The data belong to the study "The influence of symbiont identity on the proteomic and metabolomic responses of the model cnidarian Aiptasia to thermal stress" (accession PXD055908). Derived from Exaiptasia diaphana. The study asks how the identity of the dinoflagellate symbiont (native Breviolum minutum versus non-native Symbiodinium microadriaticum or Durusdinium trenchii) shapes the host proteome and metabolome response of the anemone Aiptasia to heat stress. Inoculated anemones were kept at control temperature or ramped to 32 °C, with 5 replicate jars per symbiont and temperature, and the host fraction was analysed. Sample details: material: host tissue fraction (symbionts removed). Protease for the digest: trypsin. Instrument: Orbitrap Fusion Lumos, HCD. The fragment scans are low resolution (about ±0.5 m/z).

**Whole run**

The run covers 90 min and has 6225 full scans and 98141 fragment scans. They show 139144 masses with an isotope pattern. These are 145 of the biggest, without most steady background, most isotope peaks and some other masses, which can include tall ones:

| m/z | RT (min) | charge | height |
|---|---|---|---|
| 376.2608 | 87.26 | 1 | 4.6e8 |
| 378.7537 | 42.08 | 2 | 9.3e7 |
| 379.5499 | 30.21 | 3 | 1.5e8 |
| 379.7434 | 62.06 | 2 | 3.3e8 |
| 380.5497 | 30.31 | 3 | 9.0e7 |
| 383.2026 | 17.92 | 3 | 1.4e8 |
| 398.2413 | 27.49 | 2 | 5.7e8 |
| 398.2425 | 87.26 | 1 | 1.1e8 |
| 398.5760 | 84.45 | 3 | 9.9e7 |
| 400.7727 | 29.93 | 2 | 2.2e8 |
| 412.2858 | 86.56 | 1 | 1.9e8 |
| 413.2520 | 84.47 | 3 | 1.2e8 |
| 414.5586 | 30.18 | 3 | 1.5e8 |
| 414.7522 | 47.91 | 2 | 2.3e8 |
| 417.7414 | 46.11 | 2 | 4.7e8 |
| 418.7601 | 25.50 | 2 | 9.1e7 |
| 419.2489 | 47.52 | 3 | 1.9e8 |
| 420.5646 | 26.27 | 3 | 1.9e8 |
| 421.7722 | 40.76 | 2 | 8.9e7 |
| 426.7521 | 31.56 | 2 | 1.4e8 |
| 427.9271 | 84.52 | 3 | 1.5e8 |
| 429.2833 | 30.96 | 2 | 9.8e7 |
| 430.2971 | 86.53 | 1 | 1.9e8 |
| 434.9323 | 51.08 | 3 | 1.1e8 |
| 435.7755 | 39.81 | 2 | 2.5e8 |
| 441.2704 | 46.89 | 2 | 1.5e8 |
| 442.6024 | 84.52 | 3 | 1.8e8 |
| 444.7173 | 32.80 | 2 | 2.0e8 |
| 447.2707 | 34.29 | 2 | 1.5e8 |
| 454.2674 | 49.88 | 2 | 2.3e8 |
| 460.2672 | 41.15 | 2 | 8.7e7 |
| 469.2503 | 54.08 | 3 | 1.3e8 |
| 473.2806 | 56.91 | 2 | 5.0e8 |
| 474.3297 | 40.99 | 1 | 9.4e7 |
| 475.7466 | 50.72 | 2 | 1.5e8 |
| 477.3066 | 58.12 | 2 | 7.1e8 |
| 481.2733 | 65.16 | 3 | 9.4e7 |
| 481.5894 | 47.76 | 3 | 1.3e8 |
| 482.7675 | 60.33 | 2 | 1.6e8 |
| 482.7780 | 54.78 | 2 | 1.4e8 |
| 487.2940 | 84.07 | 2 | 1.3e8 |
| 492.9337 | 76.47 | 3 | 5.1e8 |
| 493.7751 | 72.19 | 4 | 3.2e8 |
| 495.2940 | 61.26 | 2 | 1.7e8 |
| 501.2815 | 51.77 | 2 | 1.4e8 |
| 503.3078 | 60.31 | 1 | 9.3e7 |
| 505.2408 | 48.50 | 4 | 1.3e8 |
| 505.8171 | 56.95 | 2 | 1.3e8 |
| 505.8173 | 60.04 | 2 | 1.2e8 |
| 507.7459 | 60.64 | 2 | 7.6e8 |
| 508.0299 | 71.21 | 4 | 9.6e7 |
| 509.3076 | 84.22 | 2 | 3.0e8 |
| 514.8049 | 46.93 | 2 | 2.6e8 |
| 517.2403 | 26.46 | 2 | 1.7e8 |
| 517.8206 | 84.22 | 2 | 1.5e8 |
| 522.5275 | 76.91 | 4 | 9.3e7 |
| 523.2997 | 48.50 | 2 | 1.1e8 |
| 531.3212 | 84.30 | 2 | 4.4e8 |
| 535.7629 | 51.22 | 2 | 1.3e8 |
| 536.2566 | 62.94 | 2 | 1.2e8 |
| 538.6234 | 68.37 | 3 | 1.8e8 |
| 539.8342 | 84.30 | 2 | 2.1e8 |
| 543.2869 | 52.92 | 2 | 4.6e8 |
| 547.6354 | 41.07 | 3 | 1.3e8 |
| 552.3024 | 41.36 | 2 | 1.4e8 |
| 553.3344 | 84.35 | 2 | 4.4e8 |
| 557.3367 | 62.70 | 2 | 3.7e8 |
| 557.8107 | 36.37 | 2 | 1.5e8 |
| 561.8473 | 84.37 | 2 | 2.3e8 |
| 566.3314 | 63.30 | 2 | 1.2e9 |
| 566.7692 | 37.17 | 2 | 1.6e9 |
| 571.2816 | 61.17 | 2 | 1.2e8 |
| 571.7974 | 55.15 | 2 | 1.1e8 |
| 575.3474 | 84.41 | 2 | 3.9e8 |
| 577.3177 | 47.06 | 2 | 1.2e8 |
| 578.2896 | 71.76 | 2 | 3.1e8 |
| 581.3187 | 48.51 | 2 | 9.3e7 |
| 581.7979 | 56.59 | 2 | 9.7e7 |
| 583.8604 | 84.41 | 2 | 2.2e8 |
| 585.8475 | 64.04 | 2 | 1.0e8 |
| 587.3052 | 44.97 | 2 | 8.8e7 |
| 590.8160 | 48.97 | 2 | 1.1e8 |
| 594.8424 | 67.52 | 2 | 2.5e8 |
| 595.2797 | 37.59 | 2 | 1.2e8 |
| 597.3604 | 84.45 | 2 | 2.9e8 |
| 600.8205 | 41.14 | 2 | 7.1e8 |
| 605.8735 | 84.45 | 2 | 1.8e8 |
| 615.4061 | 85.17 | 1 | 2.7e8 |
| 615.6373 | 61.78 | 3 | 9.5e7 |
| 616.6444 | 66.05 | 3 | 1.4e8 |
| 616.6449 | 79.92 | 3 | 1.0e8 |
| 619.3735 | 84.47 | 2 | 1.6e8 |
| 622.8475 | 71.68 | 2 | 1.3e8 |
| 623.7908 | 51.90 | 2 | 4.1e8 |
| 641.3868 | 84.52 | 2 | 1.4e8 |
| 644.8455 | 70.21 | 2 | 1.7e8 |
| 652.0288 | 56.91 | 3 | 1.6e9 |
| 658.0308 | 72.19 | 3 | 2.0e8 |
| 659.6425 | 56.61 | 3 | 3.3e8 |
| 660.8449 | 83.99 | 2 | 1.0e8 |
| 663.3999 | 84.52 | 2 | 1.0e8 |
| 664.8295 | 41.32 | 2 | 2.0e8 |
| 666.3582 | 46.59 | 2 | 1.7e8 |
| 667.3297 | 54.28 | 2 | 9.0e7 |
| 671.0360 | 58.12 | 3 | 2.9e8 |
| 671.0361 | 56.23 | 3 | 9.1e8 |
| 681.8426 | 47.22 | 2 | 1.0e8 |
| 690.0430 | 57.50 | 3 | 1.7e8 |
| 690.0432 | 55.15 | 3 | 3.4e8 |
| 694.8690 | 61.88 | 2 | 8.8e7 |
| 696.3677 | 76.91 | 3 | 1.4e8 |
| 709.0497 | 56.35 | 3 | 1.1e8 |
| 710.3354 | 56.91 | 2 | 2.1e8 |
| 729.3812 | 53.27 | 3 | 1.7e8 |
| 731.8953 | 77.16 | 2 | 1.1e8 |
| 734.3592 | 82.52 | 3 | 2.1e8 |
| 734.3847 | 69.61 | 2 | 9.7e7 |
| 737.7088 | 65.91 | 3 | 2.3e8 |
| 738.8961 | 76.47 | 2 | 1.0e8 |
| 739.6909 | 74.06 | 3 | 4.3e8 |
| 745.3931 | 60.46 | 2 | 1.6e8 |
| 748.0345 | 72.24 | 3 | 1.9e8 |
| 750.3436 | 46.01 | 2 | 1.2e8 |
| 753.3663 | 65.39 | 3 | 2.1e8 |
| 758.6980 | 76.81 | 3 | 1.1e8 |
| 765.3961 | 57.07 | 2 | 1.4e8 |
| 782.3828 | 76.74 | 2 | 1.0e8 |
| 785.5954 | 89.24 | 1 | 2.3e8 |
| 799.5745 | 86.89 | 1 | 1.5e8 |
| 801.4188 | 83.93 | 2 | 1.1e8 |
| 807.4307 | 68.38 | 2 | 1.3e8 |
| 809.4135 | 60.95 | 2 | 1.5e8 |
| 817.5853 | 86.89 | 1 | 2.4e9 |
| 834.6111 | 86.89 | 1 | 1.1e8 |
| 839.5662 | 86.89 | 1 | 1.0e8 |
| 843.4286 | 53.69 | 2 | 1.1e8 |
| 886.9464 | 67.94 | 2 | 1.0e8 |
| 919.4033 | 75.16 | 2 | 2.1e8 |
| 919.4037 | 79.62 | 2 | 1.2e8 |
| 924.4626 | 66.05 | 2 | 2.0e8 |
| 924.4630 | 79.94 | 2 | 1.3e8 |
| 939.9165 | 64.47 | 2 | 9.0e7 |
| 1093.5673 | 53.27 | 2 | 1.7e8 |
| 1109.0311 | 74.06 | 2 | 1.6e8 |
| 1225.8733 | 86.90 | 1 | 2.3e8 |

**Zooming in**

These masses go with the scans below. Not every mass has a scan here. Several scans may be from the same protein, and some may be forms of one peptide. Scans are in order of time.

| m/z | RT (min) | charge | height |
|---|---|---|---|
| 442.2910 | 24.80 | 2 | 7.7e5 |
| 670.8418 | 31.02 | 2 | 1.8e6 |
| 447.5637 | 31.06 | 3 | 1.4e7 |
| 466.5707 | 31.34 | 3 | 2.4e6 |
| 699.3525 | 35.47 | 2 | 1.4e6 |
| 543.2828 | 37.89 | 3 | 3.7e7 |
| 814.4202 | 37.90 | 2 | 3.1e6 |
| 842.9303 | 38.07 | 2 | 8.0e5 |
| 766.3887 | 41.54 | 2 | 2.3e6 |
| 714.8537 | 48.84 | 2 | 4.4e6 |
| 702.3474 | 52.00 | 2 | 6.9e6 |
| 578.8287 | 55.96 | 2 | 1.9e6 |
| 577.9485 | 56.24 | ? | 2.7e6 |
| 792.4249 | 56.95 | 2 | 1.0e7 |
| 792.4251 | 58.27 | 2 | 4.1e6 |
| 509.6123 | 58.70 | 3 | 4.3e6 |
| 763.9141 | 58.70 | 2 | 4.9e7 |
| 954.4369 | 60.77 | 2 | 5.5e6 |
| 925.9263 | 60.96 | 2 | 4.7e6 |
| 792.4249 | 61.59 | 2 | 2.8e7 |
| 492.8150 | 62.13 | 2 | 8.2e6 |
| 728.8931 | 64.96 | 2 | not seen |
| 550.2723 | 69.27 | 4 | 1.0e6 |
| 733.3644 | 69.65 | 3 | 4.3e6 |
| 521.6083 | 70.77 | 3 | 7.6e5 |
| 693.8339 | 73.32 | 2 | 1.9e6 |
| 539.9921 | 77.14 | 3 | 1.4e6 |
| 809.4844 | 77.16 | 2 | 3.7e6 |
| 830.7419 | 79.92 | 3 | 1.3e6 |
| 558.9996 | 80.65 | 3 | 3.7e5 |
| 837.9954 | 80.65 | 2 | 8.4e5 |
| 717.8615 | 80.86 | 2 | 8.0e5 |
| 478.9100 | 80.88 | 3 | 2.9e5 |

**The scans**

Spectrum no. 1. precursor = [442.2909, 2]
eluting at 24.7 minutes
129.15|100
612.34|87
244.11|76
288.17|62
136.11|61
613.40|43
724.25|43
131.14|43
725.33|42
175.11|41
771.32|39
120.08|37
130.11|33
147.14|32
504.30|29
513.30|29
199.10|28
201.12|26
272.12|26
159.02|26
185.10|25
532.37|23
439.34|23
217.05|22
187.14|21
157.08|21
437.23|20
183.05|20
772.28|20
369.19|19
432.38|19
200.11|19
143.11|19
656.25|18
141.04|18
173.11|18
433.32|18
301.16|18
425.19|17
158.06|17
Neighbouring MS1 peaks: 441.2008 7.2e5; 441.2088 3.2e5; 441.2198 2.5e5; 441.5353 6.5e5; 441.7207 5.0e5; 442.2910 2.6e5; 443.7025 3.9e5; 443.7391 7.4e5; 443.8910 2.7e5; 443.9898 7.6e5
Identified fragments: 147.14 [y1 +K], 513.30 [y4 +LRP], 612.34 [y5 +V], 159.02 [b1 +(cam)-T], 272.12 [b2 +L], 369.19 [b6 2+], 129.15 [y1-H2O], 131.14 [a1], 244.11 [y2 or a2], 613.40 [y5 iso1]
Candidate: (cam)-TLVLRPK
Match confidence: very likely

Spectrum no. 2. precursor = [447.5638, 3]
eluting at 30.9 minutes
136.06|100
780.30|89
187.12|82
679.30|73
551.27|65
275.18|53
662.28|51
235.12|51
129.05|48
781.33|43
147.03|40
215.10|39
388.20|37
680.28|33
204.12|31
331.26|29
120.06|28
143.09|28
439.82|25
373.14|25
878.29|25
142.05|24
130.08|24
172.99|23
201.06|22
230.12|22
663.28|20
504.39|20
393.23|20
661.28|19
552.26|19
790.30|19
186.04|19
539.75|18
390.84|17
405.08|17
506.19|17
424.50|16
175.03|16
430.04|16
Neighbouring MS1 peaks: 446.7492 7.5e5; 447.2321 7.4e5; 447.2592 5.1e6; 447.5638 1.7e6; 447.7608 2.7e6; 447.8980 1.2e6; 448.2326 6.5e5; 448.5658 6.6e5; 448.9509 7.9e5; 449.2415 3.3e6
Identified fragments: 147.03 [y1 +K], 373.14 [y3 +PE], 187.12 [y3 2+], 878.29 [y7], 439.82 [y7 2+], 504.39 [y8 2+ +E], 539.75 [y9 2+ +A], 393.23 [y10 3+ +V], 129.05 [y1-H2O], 235.12 [a2], 120.06 [Imm-F], 136.06 [Imm-Y]
Candidate: YVAEFTKEPEK
Match confidence: near certain

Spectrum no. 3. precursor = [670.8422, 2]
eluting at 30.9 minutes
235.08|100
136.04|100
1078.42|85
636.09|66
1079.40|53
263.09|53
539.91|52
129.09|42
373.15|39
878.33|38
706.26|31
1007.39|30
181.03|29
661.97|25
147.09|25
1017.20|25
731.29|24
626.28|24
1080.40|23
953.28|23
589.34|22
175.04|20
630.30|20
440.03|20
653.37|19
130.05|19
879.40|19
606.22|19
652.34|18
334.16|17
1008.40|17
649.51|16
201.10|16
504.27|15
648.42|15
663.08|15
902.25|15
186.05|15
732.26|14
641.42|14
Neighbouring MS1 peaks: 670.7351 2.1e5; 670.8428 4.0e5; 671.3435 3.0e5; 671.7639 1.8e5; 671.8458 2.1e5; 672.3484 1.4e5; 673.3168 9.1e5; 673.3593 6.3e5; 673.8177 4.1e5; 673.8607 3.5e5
Same neutral mass as scan 2, at another charge and at about the same time. The peaks in common include that scan's y1, y3, y7, y8 2+ and y9 2+.
Identified fragments: 147.09 [y1 +K], 373.15 [y3 +PE], 630.30 [y5 +KE], 731.29 [y6 +T], 878.33 [y7 +F], 1007.39 [y8 +E], 504.27 [y8 2+], 1078.42 [y9 +A], 539.91 [y9 2+], 589.34 [y10 2+ +V], 263.09 [b2 +YV], 334.16 [b3 +A], 129.09 [y1-H2O], 235.08 [a2], 661.97 [parent-H2O 2+], 732.26 [y6 iso1], 879.40 [y7 iso1], 1008.40 [y8 iso1], 1079.40 [y9 iso1]
Candidate: YVAEFTKEPEK
Match confidence: near certain

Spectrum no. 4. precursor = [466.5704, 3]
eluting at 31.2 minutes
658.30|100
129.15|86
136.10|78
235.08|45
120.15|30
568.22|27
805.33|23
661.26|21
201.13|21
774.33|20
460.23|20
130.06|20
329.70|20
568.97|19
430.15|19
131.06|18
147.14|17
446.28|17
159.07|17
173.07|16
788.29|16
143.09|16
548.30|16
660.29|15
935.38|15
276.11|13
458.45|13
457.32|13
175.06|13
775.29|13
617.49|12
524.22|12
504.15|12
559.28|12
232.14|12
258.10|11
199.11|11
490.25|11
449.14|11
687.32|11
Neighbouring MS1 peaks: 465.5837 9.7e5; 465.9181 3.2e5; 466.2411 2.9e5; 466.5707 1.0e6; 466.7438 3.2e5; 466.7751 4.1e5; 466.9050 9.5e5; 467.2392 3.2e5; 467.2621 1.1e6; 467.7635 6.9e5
Identified fragments: 147.14 [y1 +K], 276.11 [y2 +E], 559.28 [y4 +E(cam)P], 687.32 [y5 +K], 788.29 [y6 +T], 935.38 [y7 +F], 568.22 [y9 2+ +AE], 129.15 [y1-H2O], 258.10 [y2-H2O], 504.15 [b8-H2O 2+], 235.08 [a2], 120.15 [Imm-F], 136.10 [Imm-Y]
Candidate: YVAEFTKE(cam)PEK
Match confidence: toss-up
Alternative assignments: YVAEFTKEPE(cam)K, long shot

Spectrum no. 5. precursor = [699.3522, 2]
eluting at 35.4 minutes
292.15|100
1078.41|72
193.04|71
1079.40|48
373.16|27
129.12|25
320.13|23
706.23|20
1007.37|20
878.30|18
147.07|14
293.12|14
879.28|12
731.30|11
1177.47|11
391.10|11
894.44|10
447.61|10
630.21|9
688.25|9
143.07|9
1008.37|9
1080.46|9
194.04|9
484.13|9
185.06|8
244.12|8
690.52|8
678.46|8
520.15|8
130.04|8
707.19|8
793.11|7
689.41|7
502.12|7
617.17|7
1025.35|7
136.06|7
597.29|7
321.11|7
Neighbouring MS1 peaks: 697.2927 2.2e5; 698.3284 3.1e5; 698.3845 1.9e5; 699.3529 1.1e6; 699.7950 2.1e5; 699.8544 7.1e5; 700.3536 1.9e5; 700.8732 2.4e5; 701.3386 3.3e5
Against scan 3, this peptide measures about 57.02 Da heavier. Shared peaks include that scan's y1, y5, y6, y8 and y9. Shifted by that mass: scan 3's b2 to 320.13, b3 to 391.10.
Identified fragments: 147.07 [y1 +K], 630.21 [y5], 731.30 [y6 +T], 1007.37 [y8 +EF], 1078.41 [y9 +A], 1177.47 [y10 +V], 320.13 [b2 +(cam)-YV], 391.10 [b3 +A], 520.15 [b4 +E], 1025.35 [b8], 484.13 [y4-H2O], 617.17 [b10-H2O 2+], 193.04 [a1], 292.15 [a2], 373.16 [y3 or b3-H2O], 878.30 [y7 or b7-H2O], 136.06 [Imm-Y], 1079.40 [y9 iso1]
Candidate: (cam)-YVAEFTKEPEK
Match confidence: likely

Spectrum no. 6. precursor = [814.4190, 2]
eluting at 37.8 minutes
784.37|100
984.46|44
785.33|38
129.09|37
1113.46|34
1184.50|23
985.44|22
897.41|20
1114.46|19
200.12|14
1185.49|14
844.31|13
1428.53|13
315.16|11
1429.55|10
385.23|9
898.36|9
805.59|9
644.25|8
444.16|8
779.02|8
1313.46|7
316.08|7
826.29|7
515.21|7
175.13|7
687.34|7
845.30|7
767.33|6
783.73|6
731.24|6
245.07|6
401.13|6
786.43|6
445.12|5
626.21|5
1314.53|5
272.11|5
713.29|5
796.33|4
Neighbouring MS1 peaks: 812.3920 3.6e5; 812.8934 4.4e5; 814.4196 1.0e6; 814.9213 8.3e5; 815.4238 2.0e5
Identified fragments: 175.13 [y1 +R], 385.23 [y3 +PI], 687.34 [y6 +STN], 784.37 [y7 +P], 897.41 [y8 +L], 984.46 [y9 +S], 1113.46 [y10 +E], 1184.50 [y11 +A], 1313.46 [y12 +E], 1428.53 [y13 +D], 779.02 [y14 2+ +K], 200.12 [b2 +AK], 315.16 [b3 +D], 444.16 [b4 +E], 515.21 [b5 +A], 644.25 [b6 +E], 731.24 [b7 +S], 844.31 [b8 +L], 767.33 [y7-NH3], 626.21 [b6-H2O], 713.29 [b7-H2O], 826.29 [b8-H2O], 805.59 [parent-H2O 2+], 785.33 [y7 iso1], 845.30 [b8 iso1], 898.36 [y8 iso1], 985.44 [y9 iso1], 1114.46 [y10 iso1], 1185.49 [y11 iso1], 1314.53 [y12 iso1], 1429.55 [y13 iso1]
Candidate: AKDEAESLPSTNPIR
Match confidence: near certain

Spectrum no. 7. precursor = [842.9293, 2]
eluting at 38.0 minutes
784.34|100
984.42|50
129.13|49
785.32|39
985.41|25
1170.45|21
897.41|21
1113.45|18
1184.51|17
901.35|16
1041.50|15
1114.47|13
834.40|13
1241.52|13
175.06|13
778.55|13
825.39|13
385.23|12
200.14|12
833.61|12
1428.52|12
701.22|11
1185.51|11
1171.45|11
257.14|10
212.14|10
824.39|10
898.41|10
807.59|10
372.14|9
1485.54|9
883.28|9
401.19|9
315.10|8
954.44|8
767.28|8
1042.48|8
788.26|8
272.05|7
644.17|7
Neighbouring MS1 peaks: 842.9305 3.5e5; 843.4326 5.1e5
Identified fragments: 175.06 [y1 +R], 385.23 [y3 +PI], 784.34 [y7], 897.41 [y8 +L], 984.42 [y9 +S], 1113.45 [y10 +E], 1184.51 [y11 +A], 1428.52 [y13 +DE], 129.13 [b1 +(cam)-A], 257.14 [b2 +K], 372.14 [b3 +D], 701.22 [b6 +EAE], 788.26 [b7 +S], 901.35 [b8 +L], 767.28 [y7-NH3], 883.28 [b8-H2O], 833.61 [parent-H2O 2+], 785.32 [y7 iso1], 898.41 [y8 iso1], 985.41 [y9 iso1], 1114.47 [y10 iso1], 1185.51 [y11 iso1]
Candidate: (cam)-AKDEAESLPSTNPIR
Match confidence: toss-up
Alternative assignments: AKDE(cam)AESLPSTNPIR, long shot; AKD(cam)EAESLPSTNPIR, long shot; AKDEAE(cam)SLPSTNPIR, long shot

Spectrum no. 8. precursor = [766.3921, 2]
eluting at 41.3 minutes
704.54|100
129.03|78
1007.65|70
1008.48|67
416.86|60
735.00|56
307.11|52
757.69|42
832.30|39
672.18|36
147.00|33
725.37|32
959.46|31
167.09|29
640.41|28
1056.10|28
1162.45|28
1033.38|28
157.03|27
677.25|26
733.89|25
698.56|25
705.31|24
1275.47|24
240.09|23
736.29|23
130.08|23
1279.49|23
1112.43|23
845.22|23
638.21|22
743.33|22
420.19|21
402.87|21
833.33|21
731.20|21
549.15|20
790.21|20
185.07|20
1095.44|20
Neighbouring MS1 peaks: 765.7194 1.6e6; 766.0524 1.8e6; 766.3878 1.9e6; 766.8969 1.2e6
Identified fragments: 147.00 [y1 +K], 307.11 [y2 +C(cam)], 420.19 [y3 +I], 549.15 [y4 +E], 677.25 [y5 +Q], 790.21 [y6 +L], 1033.38 [y8 +NE], 1162.45 [y9 +E], 1275.47 [y10 +I], 638.21 [y10 2+], 1112.43 [b9], 129.03 [y1-H2O], 240.09 [b2-NH3], 1095.44 [b9-NH3], 757.69 [parent-H2O 2+]
Candidate: KQIENELQEIC(cam)K
Match confidence: near certain

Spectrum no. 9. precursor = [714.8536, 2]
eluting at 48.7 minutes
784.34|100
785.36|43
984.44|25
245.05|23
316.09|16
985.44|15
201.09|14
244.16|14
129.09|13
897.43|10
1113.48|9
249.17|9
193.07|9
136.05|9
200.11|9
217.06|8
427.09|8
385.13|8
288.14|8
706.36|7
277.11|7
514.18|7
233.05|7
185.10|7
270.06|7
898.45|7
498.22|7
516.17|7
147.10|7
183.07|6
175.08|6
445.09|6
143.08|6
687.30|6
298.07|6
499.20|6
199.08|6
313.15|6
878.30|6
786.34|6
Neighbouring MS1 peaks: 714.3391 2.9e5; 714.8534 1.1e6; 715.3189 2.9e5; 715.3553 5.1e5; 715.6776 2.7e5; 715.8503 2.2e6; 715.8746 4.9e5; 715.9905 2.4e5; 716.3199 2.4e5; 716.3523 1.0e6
Compared with scan 6, the neutral mass is about 199.13 Da lighter. Shared peaks include scan 6's y1, y3, y6, y7, y8, y9 and y10. Shifted by that mass: that scan's b4 to 245.05 (b2 here), b5 to 316.09 (b3 here), b6 to 445.09 (b4 here).
Identified fragments: 175.08 [y1 +R], 385.13 [y3 +PI], 499.20 [y4 +N], 687.30 [y6 +ST], 784.34 [y7 +P], 897.43 [y8 +L], 984.44 [y9 +S], 1113.48 [y10 +E], 245.05 [b2 +DE], 316.09 [b3 +A], 445.09 [b4 +E], 270.06 [y2-H2O], 298.07 [b3-H2O], 427.09 [b4-H2O], 514.18 [b5-H2O], 217.06 [a2], 785.36 [y7 iso1], 898.45 [y8 iso1], 985.44 [y9 iso1]
Candidate: DEAESLPSTNPIR
Match confidence: near certain

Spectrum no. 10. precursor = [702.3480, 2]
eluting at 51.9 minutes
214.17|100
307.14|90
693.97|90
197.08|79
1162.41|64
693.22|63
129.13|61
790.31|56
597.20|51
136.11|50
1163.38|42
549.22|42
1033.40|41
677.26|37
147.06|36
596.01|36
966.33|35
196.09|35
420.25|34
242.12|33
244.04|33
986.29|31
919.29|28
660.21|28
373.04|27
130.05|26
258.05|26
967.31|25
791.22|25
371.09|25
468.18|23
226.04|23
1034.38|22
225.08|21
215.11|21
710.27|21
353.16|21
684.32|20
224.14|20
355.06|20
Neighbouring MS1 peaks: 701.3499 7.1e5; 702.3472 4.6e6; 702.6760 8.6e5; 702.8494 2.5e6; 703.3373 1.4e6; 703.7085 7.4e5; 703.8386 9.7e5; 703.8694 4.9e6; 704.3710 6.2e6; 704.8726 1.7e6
Against scan 8, the neutral mass is about 128.09 Da lighter. Recurring here: that scan's y1, y2, y3, y4, y5, y6, y8 and y9.
Identified fragments: 147.06 [y1 +K], 307.14 [y2 +C(cam)], 420.25 [y3 +I], 549.22 [y4 +E], 677.26 [y5 +Q], 790.31 [y6 +L], 919.29 [y7 +E], 1033.40 [y8 +N], 1162.41 [y9 +E], 242.12 [b2 +QI], 371.09 [b3 +E], 129.13 [y1-H2O], 660.21 [y5-NH3], 224.14 [b2-H2O], 225.08 [b2-NH3], 353.16 [b3-H2O], 468.18 [b4-NH3], 597.20 [b5-NH3], 710.27 [b6-NH3], 214.17 [a2], 693.22 [parent-H2O 2+], 791.22 [y6 iso1], 1034.38 [y8 iso1], 1163.38 [y9 iso1]
Candidate: QIENELQEIC(cam)K
Match confidence: near certain

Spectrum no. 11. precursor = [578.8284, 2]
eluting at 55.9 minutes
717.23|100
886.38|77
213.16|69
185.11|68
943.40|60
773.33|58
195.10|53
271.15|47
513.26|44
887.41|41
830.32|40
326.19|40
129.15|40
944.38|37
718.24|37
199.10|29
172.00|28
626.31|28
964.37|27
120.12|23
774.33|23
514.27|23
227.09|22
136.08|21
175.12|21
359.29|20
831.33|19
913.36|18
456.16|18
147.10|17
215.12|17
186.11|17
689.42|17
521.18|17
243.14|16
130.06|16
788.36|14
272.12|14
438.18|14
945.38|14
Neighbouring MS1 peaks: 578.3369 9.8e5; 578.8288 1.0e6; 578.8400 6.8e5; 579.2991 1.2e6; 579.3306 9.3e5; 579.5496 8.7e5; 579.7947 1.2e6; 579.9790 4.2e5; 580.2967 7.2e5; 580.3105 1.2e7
Identified fragments: 175.12 [y1 +R], 272.12 [y2 +P], 359.29 [y3 +S], 456.16 [y4 +P], 513.26 [y5 +G], 626.31 [y6 +I], 773.33 [y7 +F], 886.38 [y8 +I], 172.00 [b2 +NG], 271.15 [b3 +V], 438.18 [y4-H2O], 243.14 [a3], 120.12 [Imm-F], 774.33 [y7 iso1], 887.41 [y8 iso1]
Candidate: NGVIFIGPSPR
Match confidence: near certain

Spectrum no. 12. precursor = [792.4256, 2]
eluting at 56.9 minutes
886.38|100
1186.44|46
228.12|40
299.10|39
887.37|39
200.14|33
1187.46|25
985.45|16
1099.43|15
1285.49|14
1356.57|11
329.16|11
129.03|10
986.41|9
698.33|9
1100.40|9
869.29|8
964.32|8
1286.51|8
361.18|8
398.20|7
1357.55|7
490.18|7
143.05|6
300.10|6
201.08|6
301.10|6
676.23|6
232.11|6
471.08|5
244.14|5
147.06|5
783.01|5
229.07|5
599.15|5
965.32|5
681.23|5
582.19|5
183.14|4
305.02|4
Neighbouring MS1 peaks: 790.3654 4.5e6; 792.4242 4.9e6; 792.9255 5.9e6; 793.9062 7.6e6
Identified fragments: 361.18 [y2 +E(cam)R], 490.18 [y3 +E], 676.23 [y5 +SV], 886.38 [y7 +PL], 985.45 [y8 +V], 1099.43 [y9 +N], 1186.44 [y10 +S], 1285.49 [y11 +V], 1356.57 [y12 +A], 228.12 [b2 +NI], 299.10 [b3 +A], 398.20 [b4 +V], 599.15 [b6 +SN], 698.33 [b7 +V], 869.29 [y7-NH3], 582.19 [b6-NH3], 681.23 [b7-NH3], 200.14 [a2], 887.37 [y7 iso1], 986.41 [y8 iso1], 1100.40 [y9 iso1], 1187.46 [y10 iso1], 1286.51 [y11 iso1], 1357.55 [y12 iso1]
Candidate: NIAVSNVPLSVEE(cam)R
Match confidence: toss-up
Alternative assignments: NIAVSNVPLSVE(cam)ER, long shot

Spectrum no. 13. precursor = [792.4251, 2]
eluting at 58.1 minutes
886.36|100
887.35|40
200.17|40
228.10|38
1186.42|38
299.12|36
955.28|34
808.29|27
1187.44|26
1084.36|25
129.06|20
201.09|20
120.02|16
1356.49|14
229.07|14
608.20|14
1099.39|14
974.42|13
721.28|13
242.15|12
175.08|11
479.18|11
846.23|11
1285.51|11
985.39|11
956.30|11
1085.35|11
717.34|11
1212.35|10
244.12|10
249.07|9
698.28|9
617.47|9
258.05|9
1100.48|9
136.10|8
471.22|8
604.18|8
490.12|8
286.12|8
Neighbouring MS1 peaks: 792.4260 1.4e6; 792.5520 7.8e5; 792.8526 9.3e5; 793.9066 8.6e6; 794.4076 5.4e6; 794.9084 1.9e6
Identified fragments: 175.08 [y1 +R], 490.12 [y3 +E(cam)E], 886.36 [y7], 985.39 [y8 +V], 1099.39 [y9 +N], 1186.42 [y10 +S], 1285.51 [y11 +V], 1356.49 [y12 +A], 228.10 [b2 +NI], 299.12 [b3 +A], 698.28 [b7], 286.12 [y2-H2O], 200.17 [a2], 887.35 [y7 iso1], 1100.48 [y9 iso1], 1187.44 [y10 iso1]
Candidate: NIAVSNVPLSVE(cam)ER
Match confidence: toss-up
Alternative assignments: NIAVSNVPLSVEE(cam)R, long shot

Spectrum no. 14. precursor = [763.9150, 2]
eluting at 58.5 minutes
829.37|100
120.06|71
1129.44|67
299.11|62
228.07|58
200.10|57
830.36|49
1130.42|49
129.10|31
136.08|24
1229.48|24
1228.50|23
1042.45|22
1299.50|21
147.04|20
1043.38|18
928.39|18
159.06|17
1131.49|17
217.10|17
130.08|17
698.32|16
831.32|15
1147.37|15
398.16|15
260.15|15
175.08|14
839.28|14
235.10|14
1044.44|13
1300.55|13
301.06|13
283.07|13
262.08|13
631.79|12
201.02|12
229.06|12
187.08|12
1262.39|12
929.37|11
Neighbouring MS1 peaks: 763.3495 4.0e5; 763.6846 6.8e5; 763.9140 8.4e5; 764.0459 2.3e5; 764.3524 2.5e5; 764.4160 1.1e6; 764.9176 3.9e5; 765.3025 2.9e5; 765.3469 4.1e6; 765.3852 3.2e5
Identified fragments: 175.08 [y1 +R], 829.37 [y7], 928.39 [y8 +V], 1042.45 [y9 +N], 1129.44 [y10 +S], 1228.50 [y11 +V], 1299.50 [y12 +A], 228.07 [b2 +NI], 299.11 [b3 +A], 398.16 [b4 +V], 698.32 [b7 +SNV], 200.10 [a2], 830.36 [y7 iso1], 929.37 [y8 iso1], 1043.38 [y9 iso1], 1130.42 [y10 iso1], 1300.55 [y12 iso1]
Candidate: NIAVSNVPLSVEER
Match confidence: near certain

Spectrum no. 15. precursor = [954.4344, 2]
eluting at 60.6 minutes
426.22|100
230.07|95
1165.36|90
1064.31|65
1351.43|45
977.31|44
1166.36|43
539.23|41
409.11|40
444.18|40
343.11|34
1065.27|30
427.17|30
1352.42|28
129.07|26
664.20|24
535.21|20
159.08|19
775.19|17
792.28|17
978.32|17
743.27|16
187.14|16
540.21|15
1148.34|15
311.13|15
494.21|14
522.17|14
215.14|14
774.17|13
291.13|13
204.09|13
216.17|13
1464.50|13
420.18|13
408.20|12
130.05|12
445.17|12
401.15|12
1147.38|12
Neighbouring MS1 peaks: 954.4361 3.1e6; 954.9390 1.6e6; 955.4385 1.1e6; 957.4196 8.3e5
Identified fragments: none made
Candidate: no confident match

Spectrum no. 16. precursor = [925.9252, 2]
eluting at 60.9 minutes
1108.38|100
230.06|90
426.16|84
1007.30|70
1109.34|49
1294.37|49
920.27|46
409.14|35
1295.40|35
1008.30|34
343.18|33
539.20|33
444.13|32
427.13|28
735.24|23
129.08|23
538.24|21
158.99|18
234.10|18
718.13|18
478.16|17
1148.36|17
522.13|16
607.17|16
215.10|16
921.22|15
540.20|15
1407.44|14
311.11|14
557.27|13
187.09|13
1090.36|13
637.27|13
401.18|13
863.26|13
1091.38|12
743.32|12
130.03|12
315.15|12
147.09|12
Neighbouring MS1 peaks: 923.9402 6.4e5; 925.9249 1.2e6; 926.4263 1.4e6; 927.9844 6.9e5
Identified fragments: 147.09 [y1 +K], 234.10 [y2 +S], 478.16 [y4 +DE], 607.17 [y5 +E], 735.24 [y6 +Q], 863.26 [y7 +Q], 920.27 [y8 +G], 1007.30 [y9 +S], 1108.38 [y10 +T], 1294.37 [y11 +W], 1407.44 [y12 +L], 230.06 [b2 +DN], 343.18 [b3 +L], 444.13 [b4 +T], 557.27 [b5 +L], 743.32 [b6 +W], 129.08 [y1-H2O], 718.13 [y6-NH3], 1090.36 [y10-H2O], 426.16 [b4-H2O], 539.20 [b5-H2O], 315.15 [a3], 158.99 [Imm-W], 921.22 [y8 iso1], 1008.30 [y9 iso1], 1109.34 [y10 iso1], 1295.40 [y11 iso1]
Candidate: DNLTLWTSGQQEDESK
Match confidence: near certain

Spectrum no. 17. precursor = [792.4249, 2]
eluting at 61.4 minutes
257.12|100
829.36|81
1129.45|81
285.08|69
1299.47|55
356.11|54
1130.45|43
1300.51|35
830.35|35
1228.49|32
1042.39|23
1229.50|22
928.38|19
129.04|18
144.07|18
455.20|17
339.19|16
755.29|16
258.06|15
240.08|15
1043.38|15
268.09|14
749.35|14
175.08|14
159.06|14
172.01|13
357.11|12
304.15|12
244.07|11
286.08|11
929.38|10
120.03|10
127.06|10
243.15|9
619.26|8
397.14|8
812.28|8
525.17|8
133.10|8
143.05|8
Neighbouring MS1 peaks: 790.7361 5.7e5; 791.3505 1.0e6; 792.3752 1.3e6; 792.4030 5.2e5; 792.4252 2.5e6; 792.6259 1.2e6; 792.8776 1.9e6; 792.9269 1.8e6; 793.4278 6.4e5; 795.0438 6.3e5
Relative to scan 14, the neutral mass is about 57.02 Da heavier. Shared peaks include that scan's y1, y7, y8, y9, y10, y11 and y12. Moved by the same mass: that scan's b2 to 285.08, b3 to 356.11, b4 to 455.20, b7 to 755.29.
Identified fragments: 175.08 [y1 +R], 304.15 [y2 +E], 619.26 [y5 +SVE], 829.36 [y7 +PL], 928.38 [y8 +V], 1042.39 [y9 +N], 1129.45 [y10 +S], 1228.49 [y11 +V], 1299.47 [y12 +A], 172.01 [b1 +(cam)-N], 285.08 [b2 +I], 356.11 [b3 +A], 455.20 [b4 +V], 755.29 [b7 +SNV], 812.28 [y7-NH3], 268.09 [b2-NH3], 339.19 [b3-NH3], 525.17 [b5-NH3], 144.07 [a1], 257.12 [a2], 357.11 [b3 iso1], 830.35 [y7 iso1], 929.38 [y8 iso1], 1043.38 [y9 iso1], 1130.45 [y10 iso1], 1229.50 [y11 iso1], 1300.51 [y12 iso1]
Candidate: (cam)-NIAVSNVPLSVEER
Match confidence: likely

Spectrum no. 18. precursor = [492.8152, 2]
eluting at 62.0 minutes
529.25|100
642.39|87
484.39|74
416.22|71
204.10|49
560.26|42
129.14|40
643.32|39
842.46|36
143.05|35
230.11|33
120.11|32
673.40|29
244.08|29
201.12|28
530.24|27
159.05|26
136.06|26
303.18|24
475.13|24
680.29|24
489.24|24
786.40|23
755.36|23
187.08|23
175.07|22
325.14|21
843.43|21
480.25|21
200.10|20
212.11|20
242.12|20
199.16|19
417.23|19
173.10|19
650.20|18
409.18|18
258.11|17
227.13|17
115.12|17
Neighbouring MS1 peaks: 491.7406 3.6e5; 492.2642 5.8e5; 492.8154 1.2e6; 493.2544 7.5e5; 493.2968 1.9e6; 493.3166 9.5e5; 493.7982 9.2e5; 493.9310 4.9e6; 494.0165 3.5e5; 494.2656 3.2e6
Identified fragments: 175.07 [y1 +R], 416.22 [y4 +GAL], 529.25 [y5 +I], 642.39 [y6 +L], 755.36 [y7 +L], 842.46 [y8 +S], 143.05 [b2 +AA], 230.11 [b3 +S], 212.11 [b3-H2O], 325.14 [b4-H2O], 115.12 [a2], 417.23 [y4 iso1], 530.24 [y5 iso1], 643.32 [y6 iso1], 843.43 [y8 iso1]
Candidate: AASLLIGALR
Match confidence: near certain

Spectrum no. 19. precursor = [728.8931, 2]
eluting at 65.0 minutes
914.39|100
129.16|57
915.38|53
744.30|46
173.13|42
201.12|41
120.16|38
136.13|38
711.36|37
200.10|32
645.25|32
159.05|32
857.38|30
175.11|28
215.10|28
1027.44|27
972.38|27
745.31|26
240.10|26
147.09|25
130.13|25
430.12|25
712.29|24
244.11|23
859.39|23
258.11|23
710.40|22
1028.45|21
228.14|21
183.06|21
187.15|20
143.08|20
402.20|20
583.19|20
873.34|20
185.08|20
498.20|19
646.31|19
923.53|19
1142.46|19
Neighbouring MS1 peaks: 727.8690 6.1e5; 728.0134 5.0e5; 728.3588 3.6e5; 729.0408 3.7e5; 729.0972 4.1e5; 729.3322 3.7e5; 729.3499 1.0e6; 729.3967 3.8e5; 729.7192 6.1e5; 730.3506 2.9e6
Identified fragments: 175.11 [y1 +R], 402.20 [y3 +NI], 645.25 [y5 +QD], 744.30 [y6 +V], 857.38 [y7 +L], 914.39 [y8 +G], 1027.44 [y9 +L], 1142.46 [y10 +D], 201.12 [b2 +SL], 430.12 [b4 +ND], 183.06 [b2-H2O], 583.19 [b6-NH3], 173.13 [a2], 745.31 [y6 iso1], 915.38 [y8 iso1], 1028.45 [y9 iso1]
Candidate: SLNDLGLVQDNIR
Match confidence: near certain

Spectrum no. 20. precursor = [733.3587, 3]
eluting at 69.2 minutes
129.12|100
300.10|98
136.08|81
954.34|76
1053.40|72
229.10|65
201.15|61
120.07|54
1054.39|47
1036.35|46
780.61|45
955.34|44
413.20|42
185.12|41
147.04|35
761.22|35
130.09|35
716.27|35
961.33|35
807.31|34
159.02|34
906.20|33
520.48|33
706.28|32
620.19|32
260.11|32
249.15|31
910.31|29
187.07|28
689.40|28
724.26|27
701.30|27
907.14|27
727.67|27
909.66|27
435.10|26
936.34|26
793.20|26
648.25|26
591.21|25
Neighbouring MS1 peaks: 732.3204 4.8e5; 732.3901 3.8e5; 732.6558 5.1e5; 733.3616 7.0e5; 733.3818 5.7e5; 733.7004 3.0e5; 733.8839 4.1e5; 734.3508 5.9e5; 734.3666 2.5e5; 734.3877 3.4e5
Identified fragments: 147.04 [y1 +K], 413.20 [y10 3+], 648.25 [b6], 761.22 [b7 +I], 961.33 [b9 +AE], 936.34 [b17-NH3 2+ or b17-H2O 2+], 727.67 [parent-H2O 3+], 120.07 [Imm-F], 136.08 [Imm-Y]
Candidate: KAFDDAIAELDNLKDDNYK
Match confidence: toss-up

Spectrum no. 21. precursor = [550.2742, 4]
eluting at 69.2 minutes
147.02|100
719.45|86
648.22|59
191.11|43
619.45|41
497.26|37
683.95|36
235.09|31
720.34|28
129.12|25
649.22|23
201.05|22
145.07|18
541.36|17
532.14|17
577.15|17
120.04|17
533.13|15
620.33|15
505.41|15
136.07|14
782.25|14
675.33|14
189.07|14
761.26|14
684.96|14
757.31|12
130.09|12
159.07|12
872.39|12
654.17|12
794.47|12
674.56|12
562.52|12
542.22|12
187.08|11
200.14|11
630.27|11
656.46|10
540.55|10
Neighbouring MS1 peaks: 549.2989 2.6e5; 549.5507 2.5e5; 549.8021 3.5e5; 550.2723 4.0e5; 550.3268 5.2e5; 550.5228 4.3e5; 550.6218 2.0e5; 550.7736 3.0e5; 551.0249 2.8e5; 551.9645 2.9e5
Identified fragments: 147.02 [y1 +K], 654.17 [y5], 782.25 [y6 +K], 505.41 [y8 2+ +NL], 619.45 [y10 2+ +LD], 683.95 [y11 2+ +E], 719.45 [y12 2+ +A], 541.36 [y14 3+ +AI], 200.14 [b2 +KA], 577.15 [b5 +FDD], 648.22 [b6 +A], 761.26 [b7 +I], 630.27 [b6-H2O or b17 3+], 120.04 [Imm-F], 136.07 [Imm-Y], 649.22 [b6 iso1]
Candidate: KAFDDAIAELDNLKDDNYK
Match confidence: near certain

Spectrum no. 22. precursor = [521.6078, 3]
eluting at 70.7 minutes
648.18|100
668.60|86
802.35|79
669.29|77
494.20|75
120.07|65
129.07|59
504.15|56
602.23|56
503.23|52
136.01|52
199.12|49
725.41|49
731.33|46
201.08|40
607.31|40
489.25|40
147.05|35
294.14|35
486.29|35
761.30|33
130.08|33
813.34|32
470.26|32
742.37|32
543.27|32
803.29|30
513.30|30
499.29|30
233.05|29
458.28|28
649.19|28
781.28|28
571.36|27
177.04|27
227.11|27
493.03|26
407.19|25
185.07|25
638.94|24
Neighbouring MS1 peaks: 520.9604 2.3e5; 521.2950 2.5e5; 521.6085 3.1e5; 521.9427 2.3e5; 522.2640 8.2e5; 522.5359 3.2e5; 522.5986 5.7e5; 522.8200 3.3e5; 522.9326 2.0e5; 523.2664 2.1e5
Compared with scan 21, the neutral mass is about 635.27 Da lighter. Recurring here: scan 21's b6, b7 and y1.
Identified fragments: 147.05 [y1 +K], 489.25 [y4 +DNL], 602.23 [y5 +L], 731.33 [y6 +E], 802.35 [y7 +A], 458.28 [y8 2+ +I], 494.20 [y9 2+ +A], 648.18 [b6], 761.30 [b7 +I], 129.07 [y1-H2O], 120.07 [Imm-F], 649.19 [b6 iso1], 803.29 [y7 iso1]
Candidate: KAFDDAIAELDNLK
Match confidence: near certain

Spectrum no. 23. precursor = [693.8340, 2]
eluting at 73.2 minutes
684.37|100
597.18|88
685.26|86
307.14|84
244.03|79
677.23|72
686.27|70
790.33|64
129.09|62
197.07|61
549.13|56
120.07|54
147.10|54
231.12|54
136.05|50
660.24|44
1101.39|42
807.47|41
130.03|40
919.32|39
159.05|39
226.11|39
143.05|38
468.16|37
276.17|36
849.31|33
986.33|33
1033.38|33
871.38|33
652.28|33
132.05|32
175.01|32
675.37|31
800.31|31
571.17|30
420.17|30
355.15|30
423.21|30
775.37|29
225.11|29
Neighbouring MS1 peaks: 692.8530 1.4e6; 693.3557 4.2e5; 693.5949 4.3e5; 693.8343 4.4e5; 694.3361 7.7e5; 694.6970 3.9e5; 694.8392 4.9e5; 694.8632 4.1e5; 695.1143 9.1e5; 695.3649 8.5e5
Compared with scan 10, this peptide measures about 17.03 Da lighter. The peaks in common include that scan's y1, y2, y3, y4, y5, y6, y7 and y8. Shifted by that mass: scan 10's b2 to 225.11.
Identified fragments: 147.10 [y1 +K], 307.14 [y2 +C(cam)], 420.17 [y3 +I], 549.13 [y4 +E], 677.23 [y5 +Q], 790.33 [y6 +L], 919.32 [y7 +E], 1033.38 [y8 +N], 225.11 [b2 +(pyro)-QI], 468.16 [b4 +EN], 597.18 [b5 +E], 129.09 [y1-H2O], 197.07 [a2]
Candidate: (pyro)-QIENELQEIC(cam)K
Match confidence: near certain

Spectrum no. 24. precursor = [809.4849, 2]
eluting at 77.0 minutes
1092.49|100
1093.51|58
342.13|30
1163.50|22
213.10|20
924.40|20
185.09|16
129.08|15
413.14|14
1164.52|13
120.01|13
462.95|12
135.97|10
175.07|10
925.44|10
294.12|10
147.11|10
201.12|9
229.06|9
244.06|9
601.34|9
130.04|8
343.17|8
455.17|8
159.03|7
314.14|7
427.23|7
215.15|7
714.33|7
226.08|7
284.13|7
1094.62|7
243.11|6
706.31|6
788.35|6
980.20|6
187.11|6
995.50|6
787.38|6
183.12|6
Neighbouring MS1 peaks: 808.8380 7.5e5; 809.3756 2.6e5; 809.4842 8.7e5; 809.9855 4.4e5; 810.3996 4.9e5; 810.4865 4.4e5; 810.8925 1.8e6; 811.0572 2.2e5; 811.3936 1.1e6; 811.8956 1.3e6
Identified fragments: 175.07 [y1 +R], 601.34 [y5], 714.33 [y6 +I], 924.40 [y8 +PL], 462.95 [y8 2+], 995.50 [y9 +A], 1092.49 [y10 +P], 1163.50 [y11 +A], 213.10 [b2 +IV], 342.13 [b3 +E], 455.17 [b4 +I], 185.09 [a2], 314.14 [a3], 427.23 [a4], 925.44 [y8 iso1], 1093.51 [y10 iso1], 1164.52 [y11 iso1]
Candidate: IVEIAPAPLISPELR
Match confidence: near certain

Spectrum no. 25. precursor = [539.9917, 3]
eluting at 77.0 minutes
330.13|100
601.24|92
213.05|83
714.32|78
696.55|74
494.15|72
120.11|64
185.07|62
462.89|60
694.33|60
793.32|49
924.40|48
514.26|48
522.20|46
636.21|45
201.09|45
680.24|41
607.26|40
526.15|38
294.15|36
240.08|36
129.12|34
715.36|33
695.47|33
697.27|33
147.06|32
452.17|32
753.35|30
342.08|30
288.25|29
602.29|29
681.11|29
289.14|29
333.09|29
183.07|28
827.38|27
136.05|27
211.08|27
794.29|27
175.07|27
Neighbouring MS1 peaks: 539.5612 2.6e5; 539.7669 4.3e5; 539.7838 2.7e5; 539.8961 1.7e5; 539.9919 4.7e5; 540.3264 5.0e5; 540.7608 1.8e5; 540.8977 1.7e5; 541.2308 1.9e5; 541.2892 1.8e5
Same neutral mass as scan 24, in a different charge state and at about the same time. The peaks in common include that scan's b2, b3, y1, y5, y6, y8 and y8 2+.
Identified fragments: 175.07 [y1 +R], 288.25 [y2 +L], 514.26 [y4 +PE], 601.24 [y5 +S], 714.32 [y6 +I], 827.38 [y7 +L], 924.40 [y8 +P], 462.89 [y8 2+], 753.35 [y14 2+], 213.05 [b2 +IV], 342.08 [b3 +E], 526.15 [b5 +IA], 694.33 [b7 +PA], 185.07 [a2], 602.29 [y5 iso1], 695.47 [b7 iso1], 715.36 [y6 iso1]
Candidate: IVEIAPAPLISPELR
Match confidence: near certain

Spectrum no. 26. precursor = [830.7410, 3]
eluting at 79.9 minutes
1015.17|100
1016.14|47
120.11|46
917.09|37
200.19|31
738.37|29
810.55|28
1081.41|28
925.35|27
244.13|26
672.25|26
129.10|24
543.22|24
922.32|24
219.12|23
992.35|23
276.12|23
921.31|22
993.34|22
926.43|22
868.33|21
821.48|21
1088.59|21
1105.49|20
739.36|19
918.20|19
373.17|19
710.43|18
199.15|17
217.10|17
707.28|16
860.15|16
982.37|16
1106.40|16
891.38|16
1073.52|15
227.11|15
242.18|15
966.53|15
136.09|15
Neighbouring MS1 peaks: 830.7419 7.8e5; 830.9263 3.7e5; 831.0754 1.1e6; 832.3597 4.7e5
Identified fragments: 276.12 [y2 +TR], 373.17 [y3 +P], 543.22 [y5 +GL], 672.25 [y6 +E], 868.33 [y8 +PV], 925.35 [y9 +G], 860.15 [b14 2+], 219.12 [a2], 120.11 [Imm-F], 136.09 [Imm-Y]
Candidate: VFNDYM(ox)VFKEEFGPVEGLPTR
Match confidence: very likely

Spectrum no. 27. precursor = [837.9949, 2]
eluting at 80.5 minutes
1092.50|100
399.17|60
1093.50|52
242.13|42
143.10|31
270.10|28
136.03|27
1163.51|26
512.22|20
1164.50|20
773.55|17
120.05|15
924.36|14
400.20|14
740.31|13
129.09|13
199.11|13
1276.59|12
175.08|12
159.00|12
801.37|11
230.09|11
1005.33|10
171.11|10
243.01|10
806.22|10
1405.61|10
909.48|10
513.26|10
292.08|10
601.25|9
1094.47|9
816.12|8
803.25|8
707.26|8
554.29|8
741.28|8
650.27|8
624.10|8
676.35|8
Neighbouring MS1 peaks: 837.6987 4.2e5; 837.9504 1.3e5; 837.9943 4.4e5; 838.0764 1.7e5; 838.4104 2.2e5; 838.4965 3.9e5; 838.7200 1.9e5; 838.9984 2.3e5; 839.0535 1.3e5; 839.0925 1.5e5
Compared with scan 24, the neutral mass is about 57.02 Da heavier. Shared peaks include that scan's y1, y5, y8, y10 and y11. Moved by the same mass: scan 24's b2 to 270.10, b3 to 399.17, b4 to 512.22.
Identified fragments: 175.08 [y1 +R], 601.25 [y5], 924.36 [y8 +PLI], 1092.50 [y10 +PA], 1163.51 [y11 +A], 1276.59 [y12 +I], 1405.61 [y13 +E], 171.11 [b1 +(cam)-I], 270.10 [b2 +V], 399.17 [b3 +E], 512.22 [b4 +I], 143.10 [a1], 242.13 [a2], 400.20 [b3 iso1], 1093.50 [y10 iso1], 1164.50 [y11 iso1]
Candidate: (cam)-IVEIAPAPLISPELR
Match confidence: very likely

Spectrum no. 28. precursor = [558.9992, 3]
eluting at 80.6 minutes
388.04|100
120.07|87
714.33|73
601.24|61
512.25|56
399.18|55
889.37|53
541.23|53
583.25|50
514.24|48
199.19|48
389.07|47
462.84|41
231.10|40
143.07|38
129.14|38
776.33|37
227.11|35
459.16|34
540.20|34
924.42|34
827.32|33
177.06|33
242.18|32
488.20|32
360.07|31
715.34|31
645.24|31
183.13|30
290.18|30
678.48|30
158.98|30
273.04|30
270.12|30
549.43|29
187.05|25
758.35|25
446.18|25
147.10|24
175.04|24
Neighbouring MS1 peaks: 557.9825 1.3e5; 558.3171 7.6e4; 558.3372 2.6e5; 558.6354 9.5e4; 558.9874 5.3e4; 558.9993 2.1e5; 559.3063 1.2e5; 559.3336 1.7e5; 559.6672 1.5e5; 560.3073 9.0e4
The same neutral mass as scan 27, at another charge and at about the same time. Recurring here: that scan's b2, b3, b4, y1, y5 and y8.
Identified fragments: 175.04 [y1 +R], 514.24 [y4 +PEL], 601.24 [y5 +S], 714.33 [y6 +I], 827.32 [y7 +L], 924.42 [y8 +P], 462.84 [y8 2+], 270.12 [b2 +(cam)-IV], 399.18 [b3 +E], 512.25 [b4 +I], 583.25 [b5 +A], 143.07 [a1], 242.18 [a2], 715.34 [y6 iso1]
Candidate: (cam)-IVEIAPAPLISPELR
Match confidence: likely

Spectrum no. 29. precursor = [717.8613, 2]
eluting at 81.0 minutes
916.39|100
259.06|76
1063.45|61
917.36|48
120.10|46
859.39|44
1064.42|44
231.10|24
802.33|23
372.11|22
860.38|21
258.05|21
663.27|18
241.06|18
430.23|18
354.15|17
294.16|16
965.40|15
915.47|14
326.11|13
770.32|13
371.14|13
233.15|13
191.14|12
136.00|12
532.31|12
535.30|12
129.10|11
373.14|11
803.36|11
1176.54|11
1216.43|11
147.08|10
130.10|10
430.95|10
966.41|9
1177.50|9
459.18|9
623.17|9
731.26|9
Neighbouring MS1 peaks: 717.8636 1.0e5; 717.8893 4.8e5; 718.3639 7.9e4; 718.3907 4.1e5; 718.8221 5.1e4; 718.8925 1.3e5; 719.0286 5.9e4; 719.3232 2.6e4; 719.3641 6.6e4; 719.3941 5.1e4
Against scan 22, this peptide measures about 128.09 Da lighter. Shared peaks include scan 22's y1, y6 and y7.
Identified fragments: 147.08 [y1 +K], 731.26 [y6], 802.33 [y7 +A], 915.47 [y8 +I], 1216.43 [y11 +DDA], 129.10 [y1-H2O], 191.14 [a2], 120.10 [Imm-F], 803.36 [y7 iso1]
Candidate: AFDDAIAELDNLK
Match confidence: very likely

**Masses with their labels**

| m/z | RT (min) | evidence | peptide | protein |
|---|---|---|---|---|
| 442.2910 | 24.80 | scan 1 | (cam)-TLVLRPK | Pyruvate carboxylase (A0A913X010) |
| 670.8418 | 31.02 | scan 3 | YVAEFTKEPEK | 14-3-3 domain-containing protein (A0A913Y920) |
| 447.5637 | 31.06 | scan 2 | YVAEFTKEPEK | 14-3-3 domain-containing protein (A0A913Y920) |
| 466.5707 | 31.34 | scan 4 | YVAEFTKE(cam)PEK (only a guess) | 14-3-3 domain-containing protein (A0A913Y920), if the peptide is right |
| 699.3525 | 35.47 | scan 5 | (cam)-YVAEFTKEPEK (uncertain) | 14-3-3 domain-containing protein (A0A913Y920), if the peptide is right |
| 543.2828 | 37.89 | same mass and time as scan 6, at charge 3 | AKDEAESLPSTNPIR | 14-3-3 domain-containing protein (A0A913Y920) |
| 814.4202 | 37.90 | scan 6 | AKDEAESLPSTNPIR | 14-3-3 domain-containing protein (A0A913Y920) |
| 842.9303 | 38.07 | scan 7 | (cam)-AKDEAESLPSTNPIR (site uncertain) | 14-3-3 domain-containing protein (A0A913Y920) |
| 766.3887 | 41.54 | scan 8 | KQIENELQEIC(cam)K | 14-3-3 domain-containing protein (A0A913Y920) |
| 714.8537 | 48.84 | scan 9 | DEAESLPSTNPIR | 14-3-3 domain-containing protein (A0A913Y920) |
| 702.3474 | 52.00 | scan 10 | QIENELQEIC(cam)K | 14-3-3 domain-containing protein (A0A913Y920) |
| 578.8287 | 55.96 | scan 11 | NGVIFIGPSPR | Pyruvate carboxylase (A0A913X010) |
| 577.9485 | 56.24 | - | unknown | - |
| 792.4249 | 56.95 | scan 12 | NIAVSNVPLSVEE(cam)R (uncertain) | 14-3-3 domain-containing protein (A0A913Y920), if the peptide is right |
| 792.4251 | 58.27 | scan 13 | NIAVSNVPLSVE(cam)ER (uncertain) | 14-3-3 domain-containing protein (A0A913Y920), if the peptide is right |
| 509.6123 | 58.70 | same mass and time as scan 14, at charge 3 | NIAVSNVPLSVEER | 14-3-3 domain-containing protein (A0A913Y920) |
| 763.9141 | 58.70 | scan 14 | NIAVSNVPLSVEER | 14-3-3 domain-containing protein (A0A913Y920) |
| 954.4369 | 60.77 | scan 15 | unknown | - |
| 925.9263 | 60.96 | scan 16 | DNLTLWTSGQQEDESK | 14-3-3 domain-containing protein (A0A913Y920) |
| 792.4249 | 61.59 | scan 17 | (cam)-NIAVSNVPLSVEER (uncertain) | 14-3-3 domain-containing protein (A0A913Y920), if the peptide is right |
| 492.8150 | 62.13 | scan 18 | AASLLIGALR | Pyruvate carboxylase (A0A913X010) |
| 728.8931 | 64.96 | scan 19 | SLNDLGLVQDNIR | Pyruvate carboxylase (A0A913X010) |
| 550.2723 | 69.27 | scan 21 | KAFDDAIAELDNLKDDNYK | 14-3-3 domain-containing protein (A0A913Y920) |
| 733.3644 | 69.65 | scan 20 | KAFDDAIAELDNLKDDNYK (uncertain) | 14-3-3 domain-containing protein (A0A913Y920), if the peptide is right |
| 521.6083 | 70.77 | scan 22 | KAFDDAIAELDNLK | 14-3-3 domain-containing protein (A0A913Y920) |
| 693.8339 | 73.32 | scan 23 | (pyro)-QIENELQEIC(cam)K | 14-3-3 domain-containing protein (A0A913Y920) |
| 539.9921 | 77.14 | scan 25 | IVEIAPAPLISPELR | Pyruvate carboxylase (A0A913X010) |
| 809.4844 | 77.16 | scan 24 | IVEIAPAPLISPELR | Pyruvate carboxylase (A0A913X010) |
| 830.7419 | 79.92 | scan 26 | VFNDYM(ox)VFKEEFGPVEGLPTR | Pyruvate carboxylase (A0A913X010) |
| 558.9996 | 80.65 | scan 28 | (cam)-IVEIAPAPLISPELR (uncertain) | Pyruvate carboxylase (A0A913X010), if the peptide is right |
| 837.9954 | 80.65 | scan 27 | (cam)-IVEIAPAPLISPELR | Pyruvate carboxylase (A0A913X010) |
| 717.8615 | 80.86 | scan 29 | AFDDAIAELDNLK | 14-3-3 domain-containing protein (A0A913Y920) |
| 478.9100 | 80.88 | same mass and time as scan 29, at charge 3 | AFDDAIAELDNLK | 14-3-3 domain-containing protein (A0A913Y920) |

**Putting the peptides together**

- Scans 1, 11, 18, 19, 24, 25, 26 and 27: 6 peptides of Pyruvate carboxylase (A0A913X010). These scans cover residues 146-156, 286-300, 368-380, 768-777, 1035-1055 and 1116-1122 of its 1200 residues. Scan 28 may belong here too.
- Scans 2, 3, 6, 7, 8, 9, 10, 14, 16, 21, 22, 23 and 29: 10 peptides of 14-3-3 domain-containing protein (A0A913Y920). These scans cover residues 29-42, 88-99, 136-146, 161-175, 202-220 and 231-246 of its 256 residues. Scans 4, 5, 12, 13, 17 and 20 may belong here too.